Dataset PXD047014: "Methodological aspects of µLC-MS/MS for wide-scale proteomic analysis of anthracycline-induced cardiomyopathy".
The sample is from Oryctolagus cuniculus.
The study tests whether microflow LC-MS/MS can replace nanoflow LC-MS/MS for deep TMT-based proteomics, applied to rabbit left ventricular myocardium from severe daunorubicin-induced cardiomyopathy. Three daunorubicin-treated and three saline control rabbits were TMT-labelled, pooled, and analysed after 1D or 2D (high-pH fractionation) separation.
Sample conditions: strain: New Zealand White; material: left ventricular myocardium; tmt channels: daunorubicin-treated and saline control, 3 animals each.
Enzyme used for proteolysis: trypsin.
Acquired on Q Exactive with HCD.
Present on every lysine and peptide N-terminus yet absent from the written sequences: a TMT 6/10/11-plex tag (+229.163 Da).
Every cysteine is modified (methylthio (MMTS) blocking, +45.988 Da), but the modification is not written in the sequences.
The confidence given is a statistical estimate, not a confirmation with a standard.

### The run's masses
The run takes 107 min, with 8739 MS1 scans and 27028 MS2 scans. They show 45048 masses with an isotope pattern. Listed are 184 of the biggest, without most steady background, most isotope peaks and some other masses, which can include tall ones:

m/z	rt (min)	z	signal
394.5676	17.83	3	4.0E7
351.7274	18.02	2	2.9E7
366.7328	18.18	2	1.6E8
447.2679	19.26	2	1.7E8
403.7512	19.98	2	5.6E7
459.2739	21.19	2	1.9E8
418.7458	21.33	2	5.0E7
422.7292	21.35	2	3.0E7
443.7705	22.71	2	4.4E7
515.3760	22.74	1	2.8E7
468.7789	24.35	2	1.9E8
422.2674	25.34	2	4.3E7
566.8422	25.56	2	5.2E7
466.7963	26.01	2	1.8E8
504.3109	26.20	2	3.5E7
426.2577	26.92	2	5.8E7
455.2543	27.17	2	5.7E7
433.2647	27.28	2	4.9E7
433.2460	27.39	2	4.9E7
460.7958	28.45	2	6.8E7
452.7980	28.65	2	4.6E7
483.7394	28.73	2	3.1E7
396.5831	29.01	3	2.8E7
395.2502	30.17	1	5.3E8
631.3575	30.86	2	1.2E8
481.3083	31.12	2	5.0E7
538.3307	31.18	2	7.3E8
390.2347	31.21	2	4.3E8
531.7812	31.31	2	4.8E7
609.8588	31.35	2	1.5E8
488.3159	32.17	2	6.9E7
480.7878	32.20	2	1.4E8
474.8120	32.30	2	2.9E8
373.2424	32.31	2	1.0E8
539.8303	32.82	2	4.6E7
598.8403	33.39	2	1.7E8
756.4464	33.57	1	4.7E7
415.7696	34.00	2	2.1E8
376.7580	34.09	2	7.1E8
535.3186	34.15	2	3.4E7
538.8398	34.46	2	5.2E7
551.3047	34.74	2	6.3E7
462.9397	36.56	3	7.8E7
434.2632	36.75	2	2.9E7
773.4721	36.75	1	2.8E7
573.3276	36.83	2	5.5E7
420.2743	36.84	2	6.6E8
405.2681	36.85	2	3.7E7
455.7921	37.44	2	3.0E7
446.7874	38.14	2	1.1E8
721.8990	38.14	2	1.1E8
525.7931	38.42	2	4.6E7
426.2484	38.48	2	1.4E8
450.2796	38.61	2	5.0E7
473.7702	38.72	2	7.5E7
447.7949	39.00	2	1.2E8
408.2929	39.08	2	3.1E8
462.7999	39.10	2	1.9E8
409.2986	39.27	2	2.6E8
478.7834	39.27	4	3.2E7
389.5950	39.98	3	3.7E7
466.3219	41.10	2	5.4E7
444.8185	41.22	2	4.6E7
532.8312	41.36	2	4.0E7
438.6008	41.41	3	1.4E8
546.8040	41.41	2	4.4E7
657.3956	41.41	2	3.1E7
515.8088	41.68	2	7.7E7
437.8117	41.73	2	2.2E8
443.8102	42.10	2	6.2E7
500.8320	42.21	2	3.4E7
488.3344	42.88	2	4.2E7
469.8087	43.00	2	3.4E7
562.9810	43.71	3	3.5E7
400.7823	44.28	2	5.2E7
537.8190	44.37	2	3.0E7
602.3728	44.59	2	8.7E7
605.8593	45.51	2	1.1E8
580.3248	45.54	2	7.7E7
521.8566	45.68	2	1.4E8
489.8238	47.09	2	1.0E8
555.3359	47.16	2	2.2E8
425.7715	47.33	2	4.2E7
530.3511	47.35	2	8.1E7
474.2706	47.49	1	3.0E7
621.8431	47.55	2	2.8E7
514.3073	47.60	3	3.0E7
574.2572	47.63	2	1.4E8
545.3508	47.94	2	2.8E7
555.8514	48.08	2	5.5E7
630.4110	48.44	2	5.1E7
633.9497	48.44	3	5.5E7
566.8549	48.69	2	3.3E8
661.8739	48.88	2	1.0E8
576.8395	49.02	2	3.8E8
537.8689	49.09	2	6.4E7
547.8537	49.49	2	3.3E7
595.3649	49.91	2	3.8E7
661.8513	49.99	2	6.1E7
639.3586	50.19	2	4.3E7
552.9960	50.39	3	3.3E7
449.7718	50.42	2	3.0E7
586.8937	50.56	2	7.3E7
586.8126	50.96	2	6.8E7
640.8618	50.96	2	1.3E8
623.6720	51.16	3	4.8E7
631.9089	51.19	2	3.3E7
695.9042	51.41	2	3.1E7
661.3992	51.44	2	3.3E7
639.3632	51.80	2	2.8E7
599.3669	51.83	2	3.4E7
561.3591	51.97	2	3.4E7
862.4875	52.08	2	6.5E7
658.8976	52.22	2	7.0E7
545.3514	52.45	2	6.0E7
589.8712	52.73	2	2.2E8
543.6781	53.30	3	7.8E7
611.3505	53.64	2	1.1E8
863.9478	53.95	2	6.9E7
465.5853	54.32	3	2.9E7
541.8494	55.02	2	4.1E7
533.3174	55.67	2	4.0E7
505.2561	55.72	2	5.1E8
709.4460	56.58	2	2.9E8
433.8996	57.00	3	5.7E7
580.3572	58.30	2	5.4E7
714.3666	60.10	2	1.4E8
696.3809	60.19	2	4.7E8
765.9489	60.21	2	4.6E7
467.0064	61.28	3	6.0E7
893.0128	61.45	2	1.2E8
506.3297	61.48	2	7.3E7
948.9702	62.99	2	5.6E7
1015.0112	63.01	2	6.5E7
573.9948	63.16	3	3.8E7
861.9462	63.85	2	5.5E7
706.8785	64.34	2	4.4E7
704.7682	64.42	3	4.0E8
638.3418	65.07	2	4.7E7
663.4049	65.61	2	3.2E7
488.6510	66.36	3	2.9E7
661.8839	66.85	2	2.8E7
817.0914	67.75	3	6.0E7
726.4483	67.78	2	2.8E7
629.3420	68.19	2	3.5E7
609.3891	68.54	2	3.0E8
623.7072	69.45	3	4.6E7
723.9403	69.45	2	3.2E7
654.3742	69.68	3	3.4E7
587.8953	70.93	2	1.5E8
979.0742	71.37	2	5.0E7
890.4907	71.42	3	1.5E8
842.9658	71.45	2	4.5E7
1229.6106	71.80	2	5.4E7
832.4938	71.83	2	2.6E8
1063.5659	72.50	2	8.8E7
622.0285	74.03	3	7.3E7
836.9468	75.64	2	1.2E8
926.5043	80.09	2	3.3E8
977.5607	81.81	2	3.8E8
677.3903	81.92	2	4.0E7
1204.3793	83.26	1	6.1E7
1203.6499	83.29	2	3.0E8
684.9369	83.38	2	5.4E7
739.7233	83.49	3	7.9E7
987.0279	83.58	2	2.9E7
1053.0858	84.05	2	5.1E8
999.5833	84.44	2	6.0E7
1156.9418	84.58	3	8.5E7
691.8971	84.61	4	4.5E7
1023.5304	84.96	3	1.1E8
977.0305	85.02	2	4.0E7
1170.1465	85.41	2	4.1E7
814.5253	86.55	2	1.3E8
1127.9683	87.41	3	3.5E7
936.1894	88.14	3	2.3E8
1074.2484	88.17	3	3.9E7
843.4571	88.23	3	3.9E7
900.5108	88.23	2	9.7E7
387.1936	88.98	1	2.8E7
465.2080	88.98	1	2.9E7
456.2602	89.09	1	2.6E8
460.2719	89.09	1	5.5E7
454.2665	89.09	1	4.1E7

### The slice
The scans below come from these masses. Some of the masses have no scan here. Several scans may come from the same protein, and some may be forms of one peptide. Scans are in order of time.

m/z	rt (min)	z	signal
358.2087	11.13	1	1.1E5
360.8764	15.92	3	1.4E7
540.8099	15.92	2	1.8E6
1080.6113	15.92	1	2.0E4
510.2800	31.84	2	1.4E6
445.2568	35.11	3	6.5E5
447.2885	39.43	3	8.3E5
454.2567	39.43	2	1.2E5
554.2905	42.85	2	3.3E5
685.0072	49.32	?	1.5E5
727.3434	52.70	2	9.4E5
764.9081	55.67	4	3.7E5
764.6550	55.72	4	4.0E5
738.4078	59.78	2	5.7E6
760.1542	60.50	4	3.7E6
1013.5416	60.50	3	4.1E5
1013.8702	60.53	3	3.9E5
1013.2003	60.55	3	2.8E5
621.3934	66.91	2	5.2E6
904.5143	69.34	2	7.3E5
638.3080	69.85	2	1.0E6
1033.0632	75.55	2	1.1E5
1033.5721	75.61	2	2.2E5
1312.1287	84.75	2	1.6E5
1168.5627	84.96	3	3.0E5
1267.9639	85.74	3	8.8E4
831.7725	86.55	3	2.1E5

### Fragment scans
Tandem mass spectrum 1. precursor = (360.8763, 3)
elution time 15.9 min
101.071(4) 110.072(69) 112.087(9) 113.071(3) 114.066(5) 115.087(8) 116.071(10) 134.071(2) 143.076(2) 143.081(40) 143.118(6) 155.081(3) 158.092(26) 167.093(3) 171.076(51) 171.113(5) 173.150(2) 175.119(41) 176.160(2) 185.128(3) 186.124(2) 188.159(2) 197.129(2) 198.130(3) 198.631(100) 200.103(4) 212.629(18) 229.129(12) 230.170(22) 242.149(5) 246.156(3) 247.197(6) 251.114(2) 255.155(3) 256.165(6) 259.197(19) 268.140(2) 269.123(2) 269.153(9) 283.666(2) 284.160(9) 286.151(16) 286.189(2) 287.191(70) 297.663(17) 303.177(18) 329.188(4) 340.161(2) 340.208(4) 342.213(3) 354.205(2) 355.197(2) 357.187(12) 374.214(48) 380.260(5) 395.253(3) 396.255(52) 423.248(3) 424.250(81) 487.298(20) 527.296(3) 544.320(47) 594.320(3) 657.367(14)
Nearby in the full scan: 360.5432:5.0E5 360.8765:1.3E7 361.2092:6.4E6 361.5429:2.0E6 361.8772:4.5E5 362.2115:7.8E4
Proposed peptides:
- GHP(ox)GLAGAR | 90%
Fragment matches: H immonium = 110.072, R-17 immonium = 112.087, internal P(ox)G-28 = 143.081, internal GL-28 = 143.118, y1-17 = 158.092, internal P(ox)G = 171.076, internal GL = 171.113, y1 = 175.119, internal LA = 185.128, internal AGA = 200.103, b2^2 = 212.629, y2-17 = 229.129, whole tag = 230.170, internal GLA = 242.149, y2 = 246.156, internal HP(ox) = 251.114, a1 = 259.197, b3^2 = 269.153, internal P(ox)GL = 284.160, y3-17 = 286.151, b1 = 287.191, b4^2 = 297.663, y3 = 303.177, y7^2 = 329.188, b5^2 = 354.205, prec-17^3 = 355.197, y4-17 = 357.187, y4 = 374.214, a2 = 396.255, b2 = 424.250, y5 = 487.298, y6-17 = 527.296, y6 = 544.320, b4 = 594.320, y7 = 657.367

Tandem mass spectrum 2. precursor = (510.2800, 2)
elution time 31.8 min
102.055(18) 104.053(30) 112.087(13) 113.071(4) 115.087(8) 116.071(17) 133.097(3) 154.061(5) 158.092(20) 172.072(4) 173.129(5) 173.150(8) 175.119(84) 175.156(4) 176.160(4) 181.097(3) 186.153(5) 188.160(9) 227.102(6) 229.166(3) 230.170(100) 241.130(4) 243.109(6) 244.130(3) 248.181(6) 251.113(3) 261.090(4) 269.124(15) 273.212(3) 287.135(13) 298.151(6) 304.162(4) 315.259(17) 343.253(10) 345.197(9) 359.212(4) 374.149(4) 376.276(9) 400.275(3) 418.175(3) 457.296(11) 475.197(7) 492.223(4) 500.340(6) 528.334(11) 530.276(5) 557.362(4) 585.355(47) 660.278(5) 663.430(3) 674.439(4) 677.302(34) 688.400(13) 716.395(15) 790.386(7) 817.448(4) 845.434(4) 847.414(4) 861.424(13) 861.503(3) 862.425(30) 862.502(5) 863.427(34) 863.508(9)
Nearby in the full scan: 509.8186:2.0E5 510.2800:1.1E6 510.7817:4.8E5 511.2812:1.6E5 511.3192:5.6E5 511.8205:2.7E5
Proposed peptides:
- IGGAGMER | 99%
Fragment matches: E immonium = 102.055, M immonium = 104.053, R-17 immonium = 112.087, y1-17 = 158.092, y1 = 175.119, whole tag = 230.170, internal GGAG = 243.109, internal ME = 261.090, y2-17 = 287.135, y2 = 304.162, a1 = 315.259, b1 = 343.253, b2 = 400.275, y3-17 = 418.175, b3 = 457.296, y4-17 = 475.197, y4 = 492.223, a4 = 500.340, b4 = 528.334, a5 = 557.362, b5 = 585.355, y7-17 = 660.278, y7 = 677.302, a6 = 688.400, b6 = 716.395, a7 = 817.448, b7 = 845.434

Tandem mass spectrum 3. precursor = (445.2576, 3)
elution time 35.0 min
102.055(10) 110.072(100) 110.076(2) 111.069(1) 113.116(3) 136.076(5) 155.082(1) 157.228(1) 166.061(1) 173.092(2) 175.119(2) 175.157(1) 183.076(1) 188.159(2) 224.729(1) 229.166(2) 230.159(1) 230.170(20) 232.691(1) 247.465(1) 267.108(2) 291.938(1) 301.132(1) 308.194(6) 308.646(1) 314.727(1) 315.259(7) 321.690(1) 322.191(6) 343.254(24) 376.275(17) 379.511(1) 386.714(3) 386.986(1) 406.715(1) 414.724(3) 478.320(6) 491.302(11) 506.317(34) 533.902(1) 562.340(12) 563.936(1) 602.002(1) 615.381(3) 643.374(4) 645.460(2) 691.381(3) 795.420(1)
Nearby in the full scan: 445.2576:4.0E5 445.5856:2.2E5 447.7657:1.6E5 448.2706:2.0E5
Proposed peptides:
- LYHEADK | 99%
Fragment matches: E immonium = 102.055, H immonium = 110.072, Y immonium = 136.076, whole tag = 230.170, internal HE = 267.108, internal YH = 301.132, a1 = 315.259, b3^2 = 322.191, b1 = 343.254, y1 = 376.275, b4^2 = 386.714, y5^2 = 414.724, a2 = 478.320, y2 = 491.302, b2 = 506.317, y3 = 562.340, a3 = 615.381, b3 = 643.374, y4 = 691.381

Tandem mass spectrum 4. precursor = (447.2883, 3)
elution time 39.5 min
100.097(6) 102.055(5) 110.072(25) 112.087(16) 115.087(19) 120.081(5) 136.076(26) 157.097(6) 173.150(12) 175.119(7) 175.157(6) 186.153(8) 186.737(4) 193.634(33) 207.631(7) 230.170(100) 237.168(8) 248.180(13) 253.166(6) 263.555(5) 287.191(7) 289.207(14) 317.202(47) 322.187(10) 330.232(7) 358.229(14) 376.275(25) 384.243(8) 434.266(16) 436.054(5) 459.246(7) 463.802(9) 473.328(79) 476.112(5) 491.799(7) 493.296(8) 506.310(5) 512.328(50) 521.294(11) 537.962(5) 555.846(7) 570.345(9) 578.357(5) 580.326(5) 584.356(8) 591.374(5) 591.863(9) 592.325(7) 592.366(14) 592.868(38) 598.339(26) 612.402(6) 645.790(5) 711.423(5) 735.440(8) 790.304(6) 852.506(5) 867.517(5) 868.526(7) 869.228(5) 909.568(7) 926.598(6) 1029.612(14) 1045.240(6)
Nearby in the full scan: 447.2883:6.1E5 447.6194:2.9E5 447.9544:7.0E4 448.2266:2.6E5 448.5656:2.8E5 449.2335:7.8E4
Proposed peptides:
- SPPSLRPK | 99%
Fragment matches: R-17 immonium = 112.087, whole tag = 230.170, y2^2 = 237.168, a1 = 289.207, b1 = 317.202, y1 = 376.275, b6^2 = 434.266, y6^2 = 463.802, y2 = 473.328, b3-18 = 493.296, y7^2 = 512.328, a4 = 570.345, b4-18 = 580.326, b4 = 598.339, y3-17 = 612.402, b5 = 711.423, b6 = 867.517, y6-17 = 909.568, y6 = 926.598

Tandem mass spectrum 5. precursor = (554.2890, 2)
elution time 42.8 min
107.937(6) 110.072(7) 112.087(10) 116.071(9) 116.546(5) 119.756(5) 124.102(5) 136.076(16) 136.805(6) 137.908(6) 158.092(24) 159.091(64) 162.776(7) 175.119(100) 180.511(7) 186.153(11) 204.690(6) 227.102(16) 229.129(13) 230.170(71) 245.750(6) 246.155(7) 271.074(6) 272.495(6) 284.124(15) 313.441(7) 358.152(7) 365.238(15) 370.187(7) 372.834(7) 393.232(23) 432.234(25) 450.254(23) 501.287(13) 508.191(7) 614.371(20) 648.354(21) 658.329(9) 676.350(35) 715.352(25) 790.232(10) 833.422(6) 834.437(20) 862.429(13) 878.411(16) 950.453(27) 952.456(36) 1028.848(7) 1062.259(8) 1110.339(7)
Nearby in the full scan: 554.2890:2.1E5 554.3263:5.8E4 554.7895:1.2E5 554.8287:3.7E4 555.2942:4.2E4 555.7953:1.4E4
Proposed peptides:
- YGPEWAR | 90%
Fragment matches: R-17 immonium = 112.087, Y immonium = 136.076, y1-17 = 158.092, W immonium = 159.091, y1 = 175.119, internal PE = 227.102, y2-17 = 229.129, whole tag = 230.170, y2 = 246.155, internal GPE = 284.124, a1 = 365.238, b1 = 393.232, y3 = 432.234, b2 = 450.254, a4 = 648.354, y5 = 658.329, b4 = 676.350, y6 = 715.352, a5 = 834.437, b5 = 862.429

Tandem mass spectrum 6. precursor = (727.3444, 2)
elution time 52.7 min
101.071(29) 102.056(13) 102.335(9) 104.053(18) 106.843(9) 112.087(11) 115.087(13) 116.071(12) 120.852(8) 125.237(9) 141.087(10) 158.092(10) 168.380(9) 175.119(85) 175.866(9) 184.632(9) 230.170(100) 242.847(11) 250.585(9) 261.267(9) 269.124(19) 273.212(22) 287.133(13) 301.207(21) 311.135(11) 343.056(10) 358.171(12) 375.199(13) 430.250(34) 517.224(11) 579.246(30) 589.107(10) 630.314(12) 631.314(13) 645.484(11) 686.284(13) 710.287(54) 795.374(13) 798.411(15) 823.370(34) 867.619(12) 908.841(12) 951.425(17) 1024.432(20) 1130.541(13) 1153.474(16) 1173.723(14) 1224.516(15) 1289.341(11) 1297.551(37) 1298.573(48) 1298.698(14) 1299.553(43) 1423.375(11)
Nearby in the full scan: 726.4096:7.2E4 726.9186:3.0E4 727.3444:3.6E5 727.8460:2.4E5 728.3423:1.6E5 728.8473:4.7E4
Proposed peptides:
- AECMLQQAER | 99%
Fragment matches: Q immonium = 101.071, E immonium = 102.056, M immonium = 104.053, R-17 immonium = 112.087, y1-17 = 158.092, y1 = 175.119, whole tag = 230.170, a1 = 273.212, y2-17 = 287.133, b1 = 301.207, y3-17 = 358.171, y3 = 375.199, b2 = 430.250, b3 = 579.246, y5 = 631.314, b4 = 710.287, a5 = 795.374, b5 = 823.370, b6 = 951.425, y8 = 1024.432, y9 = 1153.474

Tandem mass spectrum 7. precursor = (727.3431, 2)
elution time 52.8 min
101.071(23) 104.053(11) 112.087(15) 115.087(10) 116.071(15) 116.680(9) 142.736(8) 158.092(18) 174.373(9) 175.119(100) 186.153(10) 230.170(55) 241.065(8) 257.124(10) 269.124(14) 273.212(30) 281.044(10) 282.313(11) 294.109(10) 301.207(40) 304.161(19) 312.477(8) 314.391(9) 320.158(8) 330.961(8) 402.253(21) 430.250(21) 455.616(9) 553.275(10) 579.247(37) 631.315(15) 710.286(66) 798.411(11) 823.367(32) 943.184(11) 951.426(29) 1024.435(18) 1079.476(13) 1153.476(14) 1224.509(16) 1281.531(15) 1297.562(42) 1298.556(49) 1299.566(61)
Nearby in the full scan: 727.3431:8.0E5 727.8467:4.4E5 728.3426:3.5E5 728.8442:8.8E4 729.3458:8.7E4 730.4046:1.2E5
The same precursor as scan 6 and at about the same time. The peaks in common include that scan's b3, b4, b5, b6, y1, y5, y8 and y9.
Proposed peptides:
- AECMLQQAER | 99%
Fragment matches: Q immonium = 101.071, M immonium = 104.053, R-17 immonium = 112.087, y1-17 = 158.092, y1 = 175.119, whole tag = 230.170, internal QQ = 257.124, a1 = 273.212, internal CM = 281.044, b1 = 301.207, y2 = 304.161, a2 = 402.253, b2 = 430.250, b3 = 579.247, y5 = 631.315, b4 = 710.286, b5 = 823.367, b6 = 951.426, y8 = 1024.435, b7 = 1079.476, y9 = 1153.476

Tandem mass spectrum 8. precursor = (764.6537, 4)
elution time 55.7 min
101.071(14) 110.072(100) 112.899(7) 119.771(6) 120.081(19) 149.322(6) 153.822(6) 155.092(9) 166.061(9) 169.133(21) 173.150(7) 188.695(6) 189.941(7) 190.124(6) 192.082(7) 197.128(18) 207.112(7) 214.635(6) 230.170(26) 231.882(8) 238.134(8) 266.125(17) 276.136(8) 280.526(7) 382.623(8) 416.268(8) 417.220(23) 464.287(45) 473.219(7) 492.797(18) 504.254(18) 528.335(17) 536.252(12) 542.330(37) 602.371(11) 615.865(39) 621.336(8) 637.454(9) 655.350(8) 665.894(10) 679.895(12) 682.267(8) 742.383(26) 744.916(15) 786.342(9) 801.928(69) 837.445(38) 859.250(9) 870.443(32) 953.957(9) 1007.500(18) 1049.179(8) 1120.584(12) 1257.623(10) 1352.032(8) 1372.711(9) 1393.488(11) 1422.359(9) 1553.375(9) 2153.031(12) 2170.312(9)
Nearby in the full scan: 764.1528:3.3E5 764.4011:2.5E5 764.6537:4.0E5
Proposed peptides:
- QKPDGVFQEDAPVIHQEM(ox)IGGQR at M+2 | 85%
- QKPDGVFQEDAPVIH(ox)QEMIGGQR at M+2 | 5%
Fragment matches for the leading candidate: Q immonium = 101.071, H immonium = 110.072, F immonium = 120.081, internal PV-28 = 169.133, internal PV = 197.128, whole tag = 230.170, internal HQ = 266.125, internal FQ = 276.136, y4 = 417.220, b4^2 = 464.287, b5^2 = 492.797, y9-64^2 = 504.254, y9^2 = 536.252, b6^2 = 542.330, b7^2 = 615.865, b8^2 = 679.895, y7-64 = 742.383, b10^2 = 801.928, b11^2 = 837.445, y8-64 = 870.443, y9-64 = 1007.500, y10-64 = 1120.584

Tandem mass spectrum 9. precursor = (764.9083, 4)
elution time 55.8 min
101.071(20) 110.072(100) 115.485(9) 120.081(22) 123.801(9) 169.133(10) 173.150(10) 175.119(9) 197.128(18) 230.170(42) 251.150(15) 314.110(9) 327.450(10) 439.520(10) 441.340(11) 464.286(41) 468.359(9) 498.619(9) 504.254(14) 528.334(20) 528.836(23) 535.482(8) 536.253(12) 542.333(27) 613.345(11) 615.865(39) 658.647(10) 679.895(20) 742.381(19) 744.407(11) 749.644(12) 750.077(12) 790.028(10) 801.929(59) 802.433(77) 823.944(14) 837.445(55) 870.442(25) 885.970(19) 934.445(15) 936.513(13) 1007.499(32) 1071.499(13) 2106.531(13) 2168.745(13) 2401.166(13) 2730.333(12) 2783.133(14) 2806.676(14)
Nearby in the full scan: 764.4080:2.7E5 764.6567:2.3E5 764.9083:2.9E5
Proposed peptides:
- QKPDGVFQEDAPVIHQEM(ox)IGGQR at M+3 | 99%
Fragment matches: Q immonium = 101.071, H immonium = 110.072, F immonium = 120.081, internal PV-28 = 169.133, y1 = 175.119, internal PV = 197.128, whole tag = 230.170, internal IH = 251.150, b4^2 = 464.286, y9-64^2 = 504.254, y9^2 = 536.253, b6^2 = 542.333, y6-64 = 613.345, b7^2 = 615.865, b8^2 = 679.895, y7-64 = 742.381, b16^3 = 750.077, b10^2 = 801.929, b10^2 M+1 = 802.433, b11^2 = 837.445, y8-64 = 870.442, b12^2 = 885.970, y8 = 934.445, y9-64 = 1007.499, y9 = 1071.499

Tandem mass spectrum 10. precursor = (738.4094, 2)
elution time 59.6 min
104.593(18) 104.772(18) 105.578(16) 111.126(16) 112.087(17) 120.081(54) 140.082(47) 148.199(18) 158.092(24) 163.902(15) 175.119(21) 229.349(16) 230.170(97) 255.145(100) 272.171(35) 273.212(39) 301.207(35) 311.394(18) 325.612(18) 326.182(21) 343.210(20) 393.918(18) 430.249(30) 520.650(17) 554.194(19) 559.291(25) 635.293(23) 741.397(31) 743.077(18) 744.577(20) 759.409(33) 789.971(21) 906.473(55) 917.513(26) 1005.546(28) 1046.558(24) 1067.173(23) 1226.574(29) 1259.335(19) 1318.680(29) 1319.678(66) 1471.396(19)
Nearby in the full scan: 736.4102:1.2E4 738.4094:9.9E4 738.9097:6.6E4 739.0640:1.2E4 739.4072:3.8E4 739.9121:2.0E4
Proposed peptides:
- AEELSFVAGAPR | 99%
Fragment matches: R-17 immonium = 112.087, F immonium = 120.081, y1-17 = 158.092, y1 = 175.119, whole tag = 230.170, y2-17 = 255.145, y2 = 272.171, a1 = 273.212, b1 = 301.207, y3-17 = 326.182, y3 = 343.210, b2 = 430.249, b3 = 559.291, b5-18 = 741.397, b5 = 759.409, b6 = 906.473, y9 = 917.513, b7 = 1005.546, y10 = 1046.558

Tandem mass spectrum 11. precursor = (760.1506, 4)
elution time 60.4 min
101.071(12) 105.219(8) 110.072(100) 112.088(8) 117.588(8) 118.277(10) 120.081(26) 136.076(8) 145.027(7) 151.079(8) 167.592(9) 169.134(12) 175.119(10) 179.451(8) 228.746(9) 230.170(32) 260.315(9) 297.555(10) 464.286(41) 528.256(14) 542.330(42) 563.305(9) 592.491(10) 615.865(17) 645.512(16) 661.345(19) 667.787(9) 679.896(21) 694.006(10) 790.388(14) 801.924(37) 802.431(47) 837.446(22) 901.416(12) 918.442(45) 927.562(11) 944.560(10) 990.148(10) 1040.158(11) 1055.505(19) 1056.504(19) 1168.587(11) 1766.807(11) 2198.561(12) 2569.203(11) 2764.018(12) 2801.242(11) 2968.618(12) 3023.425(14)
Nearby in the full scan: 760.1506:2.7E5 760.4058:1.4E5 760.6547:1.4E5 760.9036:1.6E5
Proposed peptides:
- QKPDGVFQEDAPVIHQEMIGGQR | 90%
Fragment matches: Q immonium = 101.071, H immonium = 110.072, R-17 immonium = 112.088, F immonium = 120.081, y1 = 175.119, whole tag = 230.170, b4^2 = 464.286, y9^2 = 528.256, b6^2 = 542.330, b7^2 = 615.865, y6 = 661.345, b8^2 = 679.896, y7 = 790.388, b10^2 = 801.924, b10^2 M+1 = 802.431, b11^2 = 837.446, y8-17 = 901.416, y8 = 918.442, b4 = 927.562, y9 = 1055.505, y9 M+1 = 1056.504, y10 = 1168.587

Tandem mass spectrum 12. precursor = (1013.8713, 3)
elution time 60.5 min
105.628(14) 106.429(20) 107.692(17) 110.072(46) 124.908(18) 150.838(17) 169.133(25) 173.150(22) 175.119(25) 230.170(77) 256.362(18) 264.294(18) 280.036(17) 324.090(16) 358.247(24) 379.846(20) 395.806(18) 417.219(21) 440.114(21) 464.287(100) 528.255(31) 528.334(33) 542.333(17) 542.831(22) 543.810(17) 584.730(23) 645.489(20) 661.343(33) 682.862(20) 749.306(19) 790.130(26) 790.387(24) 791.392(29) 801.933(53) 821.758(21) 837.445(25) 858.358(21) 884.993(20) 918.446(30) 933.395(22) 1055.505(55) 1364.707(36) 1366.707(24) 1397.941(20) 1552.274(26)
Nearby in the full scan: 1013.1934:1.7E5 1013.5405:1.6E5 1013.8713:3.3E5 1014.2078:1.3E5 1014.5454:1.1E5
Proposed peptides:
- QKPDGVFQEDAPVIHQEMIGGQR at M+2 | 99%
Fragment matches: H immonium = 110.072, y1 = 175.119, whole tag = 230.170, b2^2 = 358.247, y4 = 417.219, b4^2 = 464.287, y9^2 = 528.255, b6^2 = 542.333, b6^2 M+1 = 542.831, y6 = 661.343, y12^2 = 682.862, y7 = 790.387, y7 M+1 = 791.392, b10^2 = 801.933, b11^2 = 837.445, y8 = 918.446, y9 = 1055.505, y12 = 1364.707

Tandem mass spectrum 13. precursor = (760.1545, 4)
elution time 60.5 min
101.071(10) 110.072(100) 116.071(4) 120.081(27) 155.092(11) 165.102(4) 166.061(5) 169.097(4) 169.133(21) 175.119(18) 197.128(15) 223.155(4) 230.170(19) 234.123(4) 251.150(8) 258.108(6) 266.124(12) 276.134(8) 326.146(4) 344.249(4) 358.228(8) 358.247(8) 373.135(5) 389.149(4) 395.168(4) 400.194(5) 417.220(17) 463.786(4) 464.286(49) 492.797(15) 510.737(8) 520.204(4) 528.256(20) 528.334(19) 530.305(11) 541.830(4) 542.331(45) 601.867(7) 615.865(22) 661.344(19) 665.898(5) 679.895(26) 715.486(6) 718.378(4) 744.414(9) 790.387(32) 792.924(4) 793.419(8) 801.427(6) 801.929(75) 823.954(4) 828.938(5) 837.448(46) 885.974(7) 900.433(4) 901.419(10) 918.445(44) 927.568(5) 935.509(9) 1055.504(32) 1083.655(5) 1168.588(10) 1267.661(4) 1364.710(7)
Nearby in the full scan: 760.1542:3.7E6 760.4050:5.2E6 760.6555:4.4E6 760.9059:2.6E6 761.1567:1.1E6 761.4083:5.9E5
Same precursor as scan 11 and at about the same time. Shared peaks include scan 11's b11^2, y1, y6, y7, y8, y9, y9^2 and y10.
Proposed peptides:
- QKPDGVFQEDAPVIHQEMIGGQR | 99%
Fragment matches: Q immonium = 101.071, H immonium = 110.072, F immonium = 120.081, internal AP = 169.097, internal PV-28 = 169.133, y1 = 175.119, internal PV = 197.128, internal IH-28 = 223.155, whole tag = 230.170, internal IH = 251.150, internal QE = 258.108, internal HQ = 266.124, internal FQ = 276.134, b1 = 358.228, b2^2 = 358.247, internal QED = 373.135, internal QEM = 389.149, internal HQE = 395.168, y4-17 = 400.194, y4 = 417.220, b4^2 = 464.286, b5^2 = 492.797, internal FQED = 520.204, y9^2 = 528.256, y5 = 530.305, b6^2 = 542.331, b7^2 = 615.865, y6 = 661.344, b8^2 = 679.895, b2 = 715.486, y13^2 = 718.378, b9^2 = 744.414, y7 = 790.387, b10-18^2 = 792.924, b10-17^2 = 793.419, b10^2 = 801.929, b11-17^2 = 828.938, b11^2 = 837.448, b12^2 = 885.974, y8-18 = 900.433, y8-17 = 901.419, y8 = 918.445, b4 = 927.568, b13^2 = 935.509, y9 = 1055.504, b6 = 1083.655, y10 = 1168.588, y11 = 1267.661, y12 = 1364.710

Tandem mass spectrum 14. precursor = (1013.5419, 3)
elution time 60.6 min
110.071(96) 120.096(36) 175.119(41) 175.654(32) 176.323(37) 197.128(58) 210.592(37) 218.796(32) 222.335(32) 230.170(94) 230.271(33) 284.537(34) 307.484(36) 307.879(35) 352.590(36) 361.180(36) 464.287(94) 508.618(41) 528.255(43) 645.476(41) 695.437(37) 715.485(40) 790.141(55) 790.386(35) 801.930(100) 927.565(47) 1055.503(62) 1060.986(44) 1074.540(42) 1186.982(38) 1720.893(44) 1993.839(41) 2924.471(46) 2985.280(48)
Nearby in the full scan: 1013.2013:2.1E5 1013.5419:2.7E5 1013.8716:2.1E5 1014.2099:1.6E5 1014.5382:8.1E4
Proposed peptides:
- QKPDGVFQEDAPVIHQEMIGGQR at M+1 | 90%
Fragment matches: H immonium = 110.071, y1 = 175.119, whole tag = 230.170, b4^2 = 464.287, y9^2 = 528.255, b2 = 715.485, y7 = 790.386, b10^2 = 801.930, b4 = 927.565, y9 = 1055.503

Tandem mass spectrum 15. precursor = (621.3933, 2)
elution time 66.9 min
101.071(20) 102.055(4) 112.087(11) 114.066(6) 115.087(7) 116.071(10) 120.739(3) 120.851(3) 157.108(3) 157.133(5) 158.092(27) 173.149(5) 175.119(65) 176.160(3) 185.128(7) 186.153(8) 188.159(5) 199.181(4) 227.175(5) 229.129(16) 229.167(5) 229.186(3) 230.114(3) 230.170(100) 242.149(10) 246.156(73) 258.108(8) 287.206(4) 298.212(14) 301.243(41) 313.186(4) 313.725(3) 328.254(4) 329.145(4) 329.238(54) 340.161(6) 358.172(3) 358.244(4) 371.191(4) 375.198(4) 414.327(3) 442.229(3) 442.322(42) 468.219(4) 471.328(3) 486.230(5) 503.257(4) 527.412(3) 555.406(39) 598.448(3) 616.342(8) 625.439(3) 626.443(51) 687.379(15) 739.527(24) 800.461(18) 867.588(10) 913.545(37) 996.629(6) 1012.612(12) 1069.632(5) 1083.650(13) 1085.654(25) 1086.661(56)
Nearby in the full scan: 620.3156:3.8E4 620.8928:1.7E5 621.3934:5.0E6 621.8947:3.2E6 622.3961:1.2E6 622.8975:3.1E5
Proposed peptides:
- VLIALQEAR | 99%
Fragment matches: Q immonium = 101.071, E immonium = 102.055, R-17 immonium = 112.087, y1-18 = 157.108, internal IA-28 = 157.133, y1-17 = 158.092, y1 = 175.119, internal IA = 185.128, internal LI-28 = 199.181, internal LI = 227.175, y2-17 = 229.129, internal QE-28 = 230.114, whole tag = 230.170, internal LQ = 242.149, y2 = 246.156, internal QE = 258.108, internal LIA = 298.212, a1 = 301.243, internal ALQ = 313.186, internal QEA = 329.145, b1 = 329.238, y3-17 = 358.172, internal LQE = 371.191, y3 = 375.198, a2 = 414.327, internal ALQE = 442.229, b2 = 442.322, y4-17 = 486.230, y4 = 503.257, a3 = 527.412, b3 = 555.406, a4 = 598.448, y5 = 616.342, b4 = 626.443, y6 = 687.379, b5 = 739.527, y7 = 800.461, b6 = 867.588, y8 = 913.545, b7 = 996.629

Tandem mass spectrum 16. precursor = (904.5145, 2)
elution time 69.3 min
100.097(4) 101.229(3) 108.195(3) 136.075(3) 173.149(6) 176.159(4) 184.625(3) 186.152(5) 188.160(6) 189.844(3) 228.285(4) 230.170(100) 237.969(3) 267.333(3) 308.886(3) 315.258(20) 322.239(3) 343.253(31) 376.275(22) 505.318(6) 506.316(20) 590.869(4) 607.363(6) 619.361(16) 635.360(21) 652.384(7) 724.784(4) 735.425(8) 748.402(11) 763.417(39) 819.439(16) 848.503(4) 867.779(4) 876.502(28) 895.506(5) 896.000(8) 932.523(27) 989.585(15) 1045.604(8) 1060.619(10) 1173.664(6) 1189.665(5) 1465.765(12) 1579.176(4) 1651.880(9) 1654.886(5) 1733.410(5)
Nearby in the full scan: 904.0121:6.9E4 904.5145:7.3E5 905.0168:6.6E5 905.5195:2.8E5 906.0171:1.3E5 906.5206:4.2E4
Proposed peptides:
- LYEQILAENEK | 99%
Fragment matches: Y immonium = 136.075, whole tag = 230.170, a1 = 315.258, b1 = 343.253, y1 = 376.275, y2 = 505.318, b2 = 506.316, a3 = 607.363, y3 = 619.361, b3 = 635.360, a4 = 735.425, y4 = 748.402, b4 = 763.417, y5 = 819.439, a5 = 848.503, b5 = 876.502, prec-18^2 = 895.506, prec-17^2 = 896.000, y6 = 932.523, b6 = 989.585, y7 = 1045.604, b7 = 1060.619, y8 = 1173.664, b8 = 1189.665, y10 = 1465.765

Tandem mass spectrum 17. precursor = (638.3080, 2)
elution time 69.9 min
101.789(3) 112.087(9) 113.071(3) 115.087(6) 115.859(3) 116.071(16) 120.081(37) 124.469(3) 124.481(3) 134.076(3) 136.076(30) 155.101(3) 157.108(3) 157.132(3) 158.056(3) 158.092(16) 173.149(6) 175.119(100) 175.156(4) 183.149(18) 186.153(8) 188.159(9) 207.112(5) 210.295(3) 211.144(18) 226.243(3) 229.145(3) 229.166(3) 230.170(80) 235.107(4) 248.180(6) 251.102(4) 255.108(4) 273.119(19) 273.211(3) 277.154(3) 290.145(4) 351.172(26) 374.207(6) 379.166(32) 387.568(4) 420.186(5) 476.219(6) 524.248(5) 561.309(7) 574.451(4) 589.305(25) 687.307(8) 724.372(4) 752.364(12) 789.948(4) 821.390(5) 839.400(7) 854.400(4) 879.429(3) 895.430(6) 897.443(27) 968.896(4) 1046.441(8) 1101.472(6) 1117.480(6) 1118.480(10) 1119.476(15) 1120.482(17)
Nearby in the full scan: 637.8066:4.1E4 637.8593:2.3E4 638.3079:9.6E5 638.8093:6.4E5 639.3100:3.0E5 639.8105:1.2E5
Proposed peptides:
- CPLYSFDR | 99%
Fragment matches: R-17 immonium = 112.087, F immonium = 120.081, Y immonium = 136.076, y1-18 = 157.108, y1-17 = 158.092, y1 = 175.119, internal PL-28 = 183.149, internal SF-28 = 207.112, internal PL = 211.144, whole tag = 230.170, internal SF = 235.107, internal YS = 251.102, y2-17 = 273.119, internal LY = 277.154, y2 = 290.145, a1 = 351.172, internal PLY = 374.207, b1 = 379.166, y3-17 = 420.186, b2 = 476.219, y4 = 524.248, a3 = 561.309, b3 = 589.305, y5 = 687.307, a4 = 724.372, b4 = 752.364, b5-18 = 821.390, b5 = 839.400, y7-18 = 879.429, y7 = 897.443

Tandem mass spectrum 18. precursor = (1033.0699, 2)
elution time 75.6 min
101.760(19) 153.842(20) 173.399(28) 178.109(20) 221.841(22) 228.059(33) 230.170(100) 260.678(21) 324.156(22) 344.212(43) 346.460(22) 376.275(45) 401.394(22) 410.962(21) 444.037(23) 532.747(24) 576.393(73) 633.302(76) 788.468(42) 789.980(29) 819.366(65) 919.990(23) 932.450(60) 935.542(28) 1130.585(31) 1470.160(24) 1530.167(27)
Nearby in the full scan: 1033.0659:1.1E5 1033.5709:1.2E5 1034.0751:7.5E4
Proposed peptides:
- NSSDADLVVFPDSLK | 99%
Fragment matches: whole tag = 230.170, b1 = 344.212, y1 = 376.275, y3 = 576.393, b4 = 633.302, y5 = 788.468, b6 = 819.366, b7 = 932.450, y6 = 935.542, b9 = 1130.585

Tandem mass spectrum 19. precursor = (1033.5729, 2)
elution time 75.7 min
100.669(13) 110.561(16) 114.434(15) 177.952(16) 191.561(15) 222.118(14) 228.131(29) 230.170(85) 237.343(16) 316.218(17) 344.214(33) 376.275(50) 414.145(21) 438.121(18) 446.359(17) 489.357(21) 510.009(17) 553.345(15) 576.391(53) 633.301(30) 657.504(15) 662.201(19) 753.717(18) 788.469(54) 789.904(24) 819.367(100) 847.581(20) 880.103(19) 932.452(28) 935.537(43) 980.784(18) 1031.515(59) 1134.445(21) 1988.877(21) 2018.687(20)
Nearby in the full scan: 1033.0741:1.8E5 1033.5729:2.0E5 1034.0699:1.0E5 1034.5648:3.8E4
Proposed peptides:
- NSSDADLVVFPDSLK at M+1 | 99%
Fragment matches: whole tag = 230.170, a1 = 316.218, b1 = 344.214, y1 = 376.275, y2 = 489.357, y3 = 576.391, b4 = 633.301, y5 = 788.469, b6 = 819.367, b7 = 932.452, y6 = 935.537, b8 = 1031.515

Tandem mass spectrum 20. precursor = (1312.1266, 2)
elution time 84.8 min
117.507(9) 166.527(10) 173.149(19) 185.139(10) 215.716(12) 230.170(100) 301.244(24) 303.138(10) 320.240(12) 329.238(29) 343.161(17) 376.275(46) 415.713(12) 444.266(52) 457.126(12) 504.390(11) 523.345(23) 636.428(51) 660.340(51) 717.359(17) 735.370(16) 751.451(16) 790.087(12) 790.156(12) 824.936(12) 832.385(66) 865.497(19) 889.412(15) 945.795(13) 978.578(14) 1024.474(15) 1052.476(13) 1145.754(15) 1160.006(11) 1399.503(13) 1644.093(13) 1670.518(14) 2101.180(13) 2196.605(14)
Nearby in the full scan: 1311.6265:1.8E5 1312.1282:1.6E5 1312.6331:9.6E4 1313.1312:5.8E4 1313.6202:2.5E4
Proposed peptides:
- VDTDGN(deam)GYISCNELNDLFK at M+1 | 90%
Fragment matches: whole tag = 230.170, a1 = 301.244, b1 = 329.238, internal LND = 343.161, y1 = 376.275, b2 = 444.266, y2 = 523.345, y3 = 636.428, b4 = 660.340, b5 = 717.359, y4 = 751.451, b6 = 832.385, y5 = 865.497, b7 = 889.412, y6 = 978.578, a8 = 1024.474, b8 = 1052.476

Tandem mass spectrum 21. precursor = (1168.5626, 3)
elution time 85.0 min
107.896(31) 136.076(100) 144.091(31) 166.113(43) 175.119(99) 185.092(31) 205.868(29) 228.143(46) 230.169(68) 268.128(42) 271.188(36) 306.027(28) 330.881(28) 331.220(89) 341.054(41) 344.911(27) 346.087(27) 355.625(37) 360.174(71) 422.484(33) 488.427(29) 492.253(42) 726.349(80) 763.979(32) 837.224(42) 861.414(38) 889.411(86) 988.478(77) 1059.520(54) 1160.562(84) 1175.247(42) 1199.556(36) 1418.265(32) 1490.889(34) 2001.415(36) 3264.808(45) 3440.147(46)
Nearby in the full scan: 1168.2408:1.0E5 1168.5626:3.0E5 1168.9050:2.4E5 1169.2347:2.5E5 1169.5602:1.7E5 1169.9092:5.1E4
Proposed peptides:
- ICFSYVATPSTYSPTVALDYTLDGDTDRR at M+1 | 90%
Fragment matches: Y immonium = 136.076, y2^2 = 166.113, y1 = 175.119, internal PS = 185.092, whole tag = 230.169, y2 = 331.220, y6^2 = 360.174, b2 = 492.253, b4 = 726.349, a5 = 861.414, b5 = 889.411, b6 = 988.478, b7 = 1059.520, b8 = 1160.562

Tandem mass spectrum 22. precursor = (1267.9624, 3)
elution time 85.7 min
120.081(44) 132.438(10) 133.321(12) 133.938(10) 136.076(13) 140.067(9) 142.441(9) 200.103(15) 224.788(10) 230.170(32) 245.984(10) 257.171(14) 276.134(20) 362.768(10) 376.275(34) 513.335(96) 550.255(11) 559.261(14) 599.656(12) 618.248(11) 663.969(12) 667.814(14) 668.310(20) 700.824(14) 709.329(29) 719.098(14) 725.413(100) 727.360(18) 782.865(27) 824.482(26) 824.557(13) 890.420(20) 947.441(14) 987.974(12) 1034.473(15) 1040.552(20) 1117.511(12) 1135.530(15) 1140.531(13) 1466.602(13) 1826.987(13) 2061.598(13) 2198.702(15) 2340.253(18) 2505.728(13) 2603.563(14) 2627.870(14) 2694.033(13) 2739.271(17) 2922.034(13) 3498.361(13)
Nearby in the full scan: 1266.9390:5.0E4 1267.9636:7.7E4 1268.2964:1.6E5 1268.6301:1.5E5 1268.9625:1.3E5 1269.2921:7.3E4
Proposed peptides:
- YYGGGYGSTQATFMVFQALAQYQTDVPDHK | 90%
Fragment matches: F immonium = 120.081, Y immonium = 136.076, internal QA = 200.103, whole tag = 230.170, y2^2 = 257.171, internal FQ = 276.134, y1 = 376.275, y2 = 513.335, y4 = 725.413, b5 = 727.360, y5 = 824.482, b6 = 890.420, b7 = 947.441, b8 = 1034.473, y7 = 1040.552, b9-18 = 1117.511, b9 = 1135.530

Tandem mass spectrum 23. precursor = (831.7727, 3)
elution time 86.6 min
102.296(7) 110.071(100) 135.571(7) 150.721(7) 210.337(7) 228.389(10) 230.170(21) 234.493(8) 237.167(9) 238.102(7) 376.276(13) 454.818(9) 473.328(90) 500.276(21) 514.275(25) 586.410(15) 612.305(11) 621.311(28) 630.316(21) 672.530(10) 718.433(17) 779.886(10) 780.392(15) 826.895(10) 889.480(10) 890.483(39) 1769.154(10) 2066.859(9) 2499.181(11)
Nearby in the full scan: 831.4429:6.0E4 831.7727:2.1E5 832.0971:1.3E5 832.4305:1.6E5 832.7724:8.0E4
Proposed peptides:
- LFLDGDHMTLADCSLLPK | 90%
Fragment matches: H immonium = 110.071, whole tag = 230.170, y2^2 = 237.167, y1 = 376.276, y2 = 473.328, b7^2 = 514.275, y3 = 586.410, b9-18^2 = 621.311, b9^2 = 630.316, b4 = 718.433, b12^2 = 779.886, b12^2 M+1 = 780.392, b6 = 890.483

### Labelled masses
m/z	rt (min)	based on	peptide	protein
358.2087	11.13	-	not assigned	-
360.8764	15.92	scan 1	GHP(ox)GLAGAR	COL1A2
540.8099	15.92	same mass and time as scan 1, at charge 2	GHP(ox)GLAGAR	COL1A2
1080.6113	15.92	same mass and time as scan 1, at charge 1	GHP(ox)GLAGAR	COL1A2
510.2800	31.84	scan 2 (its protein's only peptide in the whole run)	IGGAGMER	HNRNPM (rests on one peptide)
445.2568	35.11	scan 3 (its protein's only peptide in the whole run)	LYHEADK	TIPRL (rests on one peptide)
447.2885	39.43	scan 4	SPPSLRPK	COL1A2
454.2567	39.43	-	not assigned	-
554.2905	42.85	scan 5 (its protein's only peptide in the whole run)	YGPEWAR	C1orf198 (rests on one peptide)
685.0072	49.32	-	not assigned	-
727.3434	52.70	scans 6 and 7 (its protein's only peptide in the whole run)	AECMLQQAER	LCP1 (rests on one peptide)
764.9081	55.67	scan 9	QKPDGVFQEDAPVIHQEM(ox)IGGQR at M+3	C3
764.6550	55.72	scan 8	QKPDGVFQEDAPVIHQEM(ox)IGGQR at M+2 (site uncertain)	C3
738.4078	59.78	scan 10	AEELSFVAGAPR	ITGA7
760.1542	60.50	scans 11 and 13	QKPDGVFQEDAPVIHQEMIGGQR	C3
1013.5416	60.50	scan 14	QKPDGVFQEDAPVIHQEMIGGQR at M+1	C3
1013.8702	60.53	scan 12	QKPDGVFQEDAPVIHQEMIGGQR at M+2	C3
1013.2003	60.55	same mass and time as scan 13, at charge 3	QKPDGVFQEDAPVIHQEMIGGQR	C3
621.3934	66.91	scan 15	VLIALQEAR	C3
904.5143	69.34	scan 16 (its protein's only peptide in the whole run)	LYEQILAENEK	PPP1R12A (rests on one peptide)
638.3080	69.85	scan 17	CPLYSFDR	ITGA7
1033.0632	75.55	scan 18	NSSDADLVVFPDSLK	OAS2
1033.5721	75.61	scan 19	NSSDADLVVFPDSLK at M+1	OAS2
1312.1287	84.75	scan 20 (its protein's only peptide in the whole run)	VDTDGN(deam)GYISCNELNDLFK at M+1	LCP1 (rests on one peptide)
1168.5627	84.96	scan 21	ICFSYVATPSTYSPTVALDYTLDGDTDRR at M+1	ITGA7
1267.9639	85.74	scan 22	YYGGGYGSTQATFMVFQALAQYQTDVPDHK	a variant or close relative of C3
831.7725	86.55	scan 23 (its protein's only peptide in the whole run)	LFLDGDHMTLADCSLLPK	CLIC2 (rests on one peptide)

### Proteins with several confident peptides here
- Scans 1 and 4: 2 peptides of Collagen type I alpha 2 chain (COL1A2, G1T2Z5). These scans cover residues 509-517 and 1122-1129 of its 1364 residues.
- Scans 6, 7 and 20: 2 peptides of Lymphocyte cytosolic protein 1 (LCP1, G1TET2). These scans cover residues 21-39 and 343-352 of its 636 residues.
- Scans 8, 9, 11, 12, 13, 14, 15 and 22: 3 peptides of Complement C3 alpha chain (C3, P12247) or of its close relatives.
- Scans 10, 17 and 21: 3 peptides of Integrin alpha-7 (ITGA7, A0A5F9C6C3). These scans cover residues 320-331, 551-579 and 1006-1013 of its 1181 residues.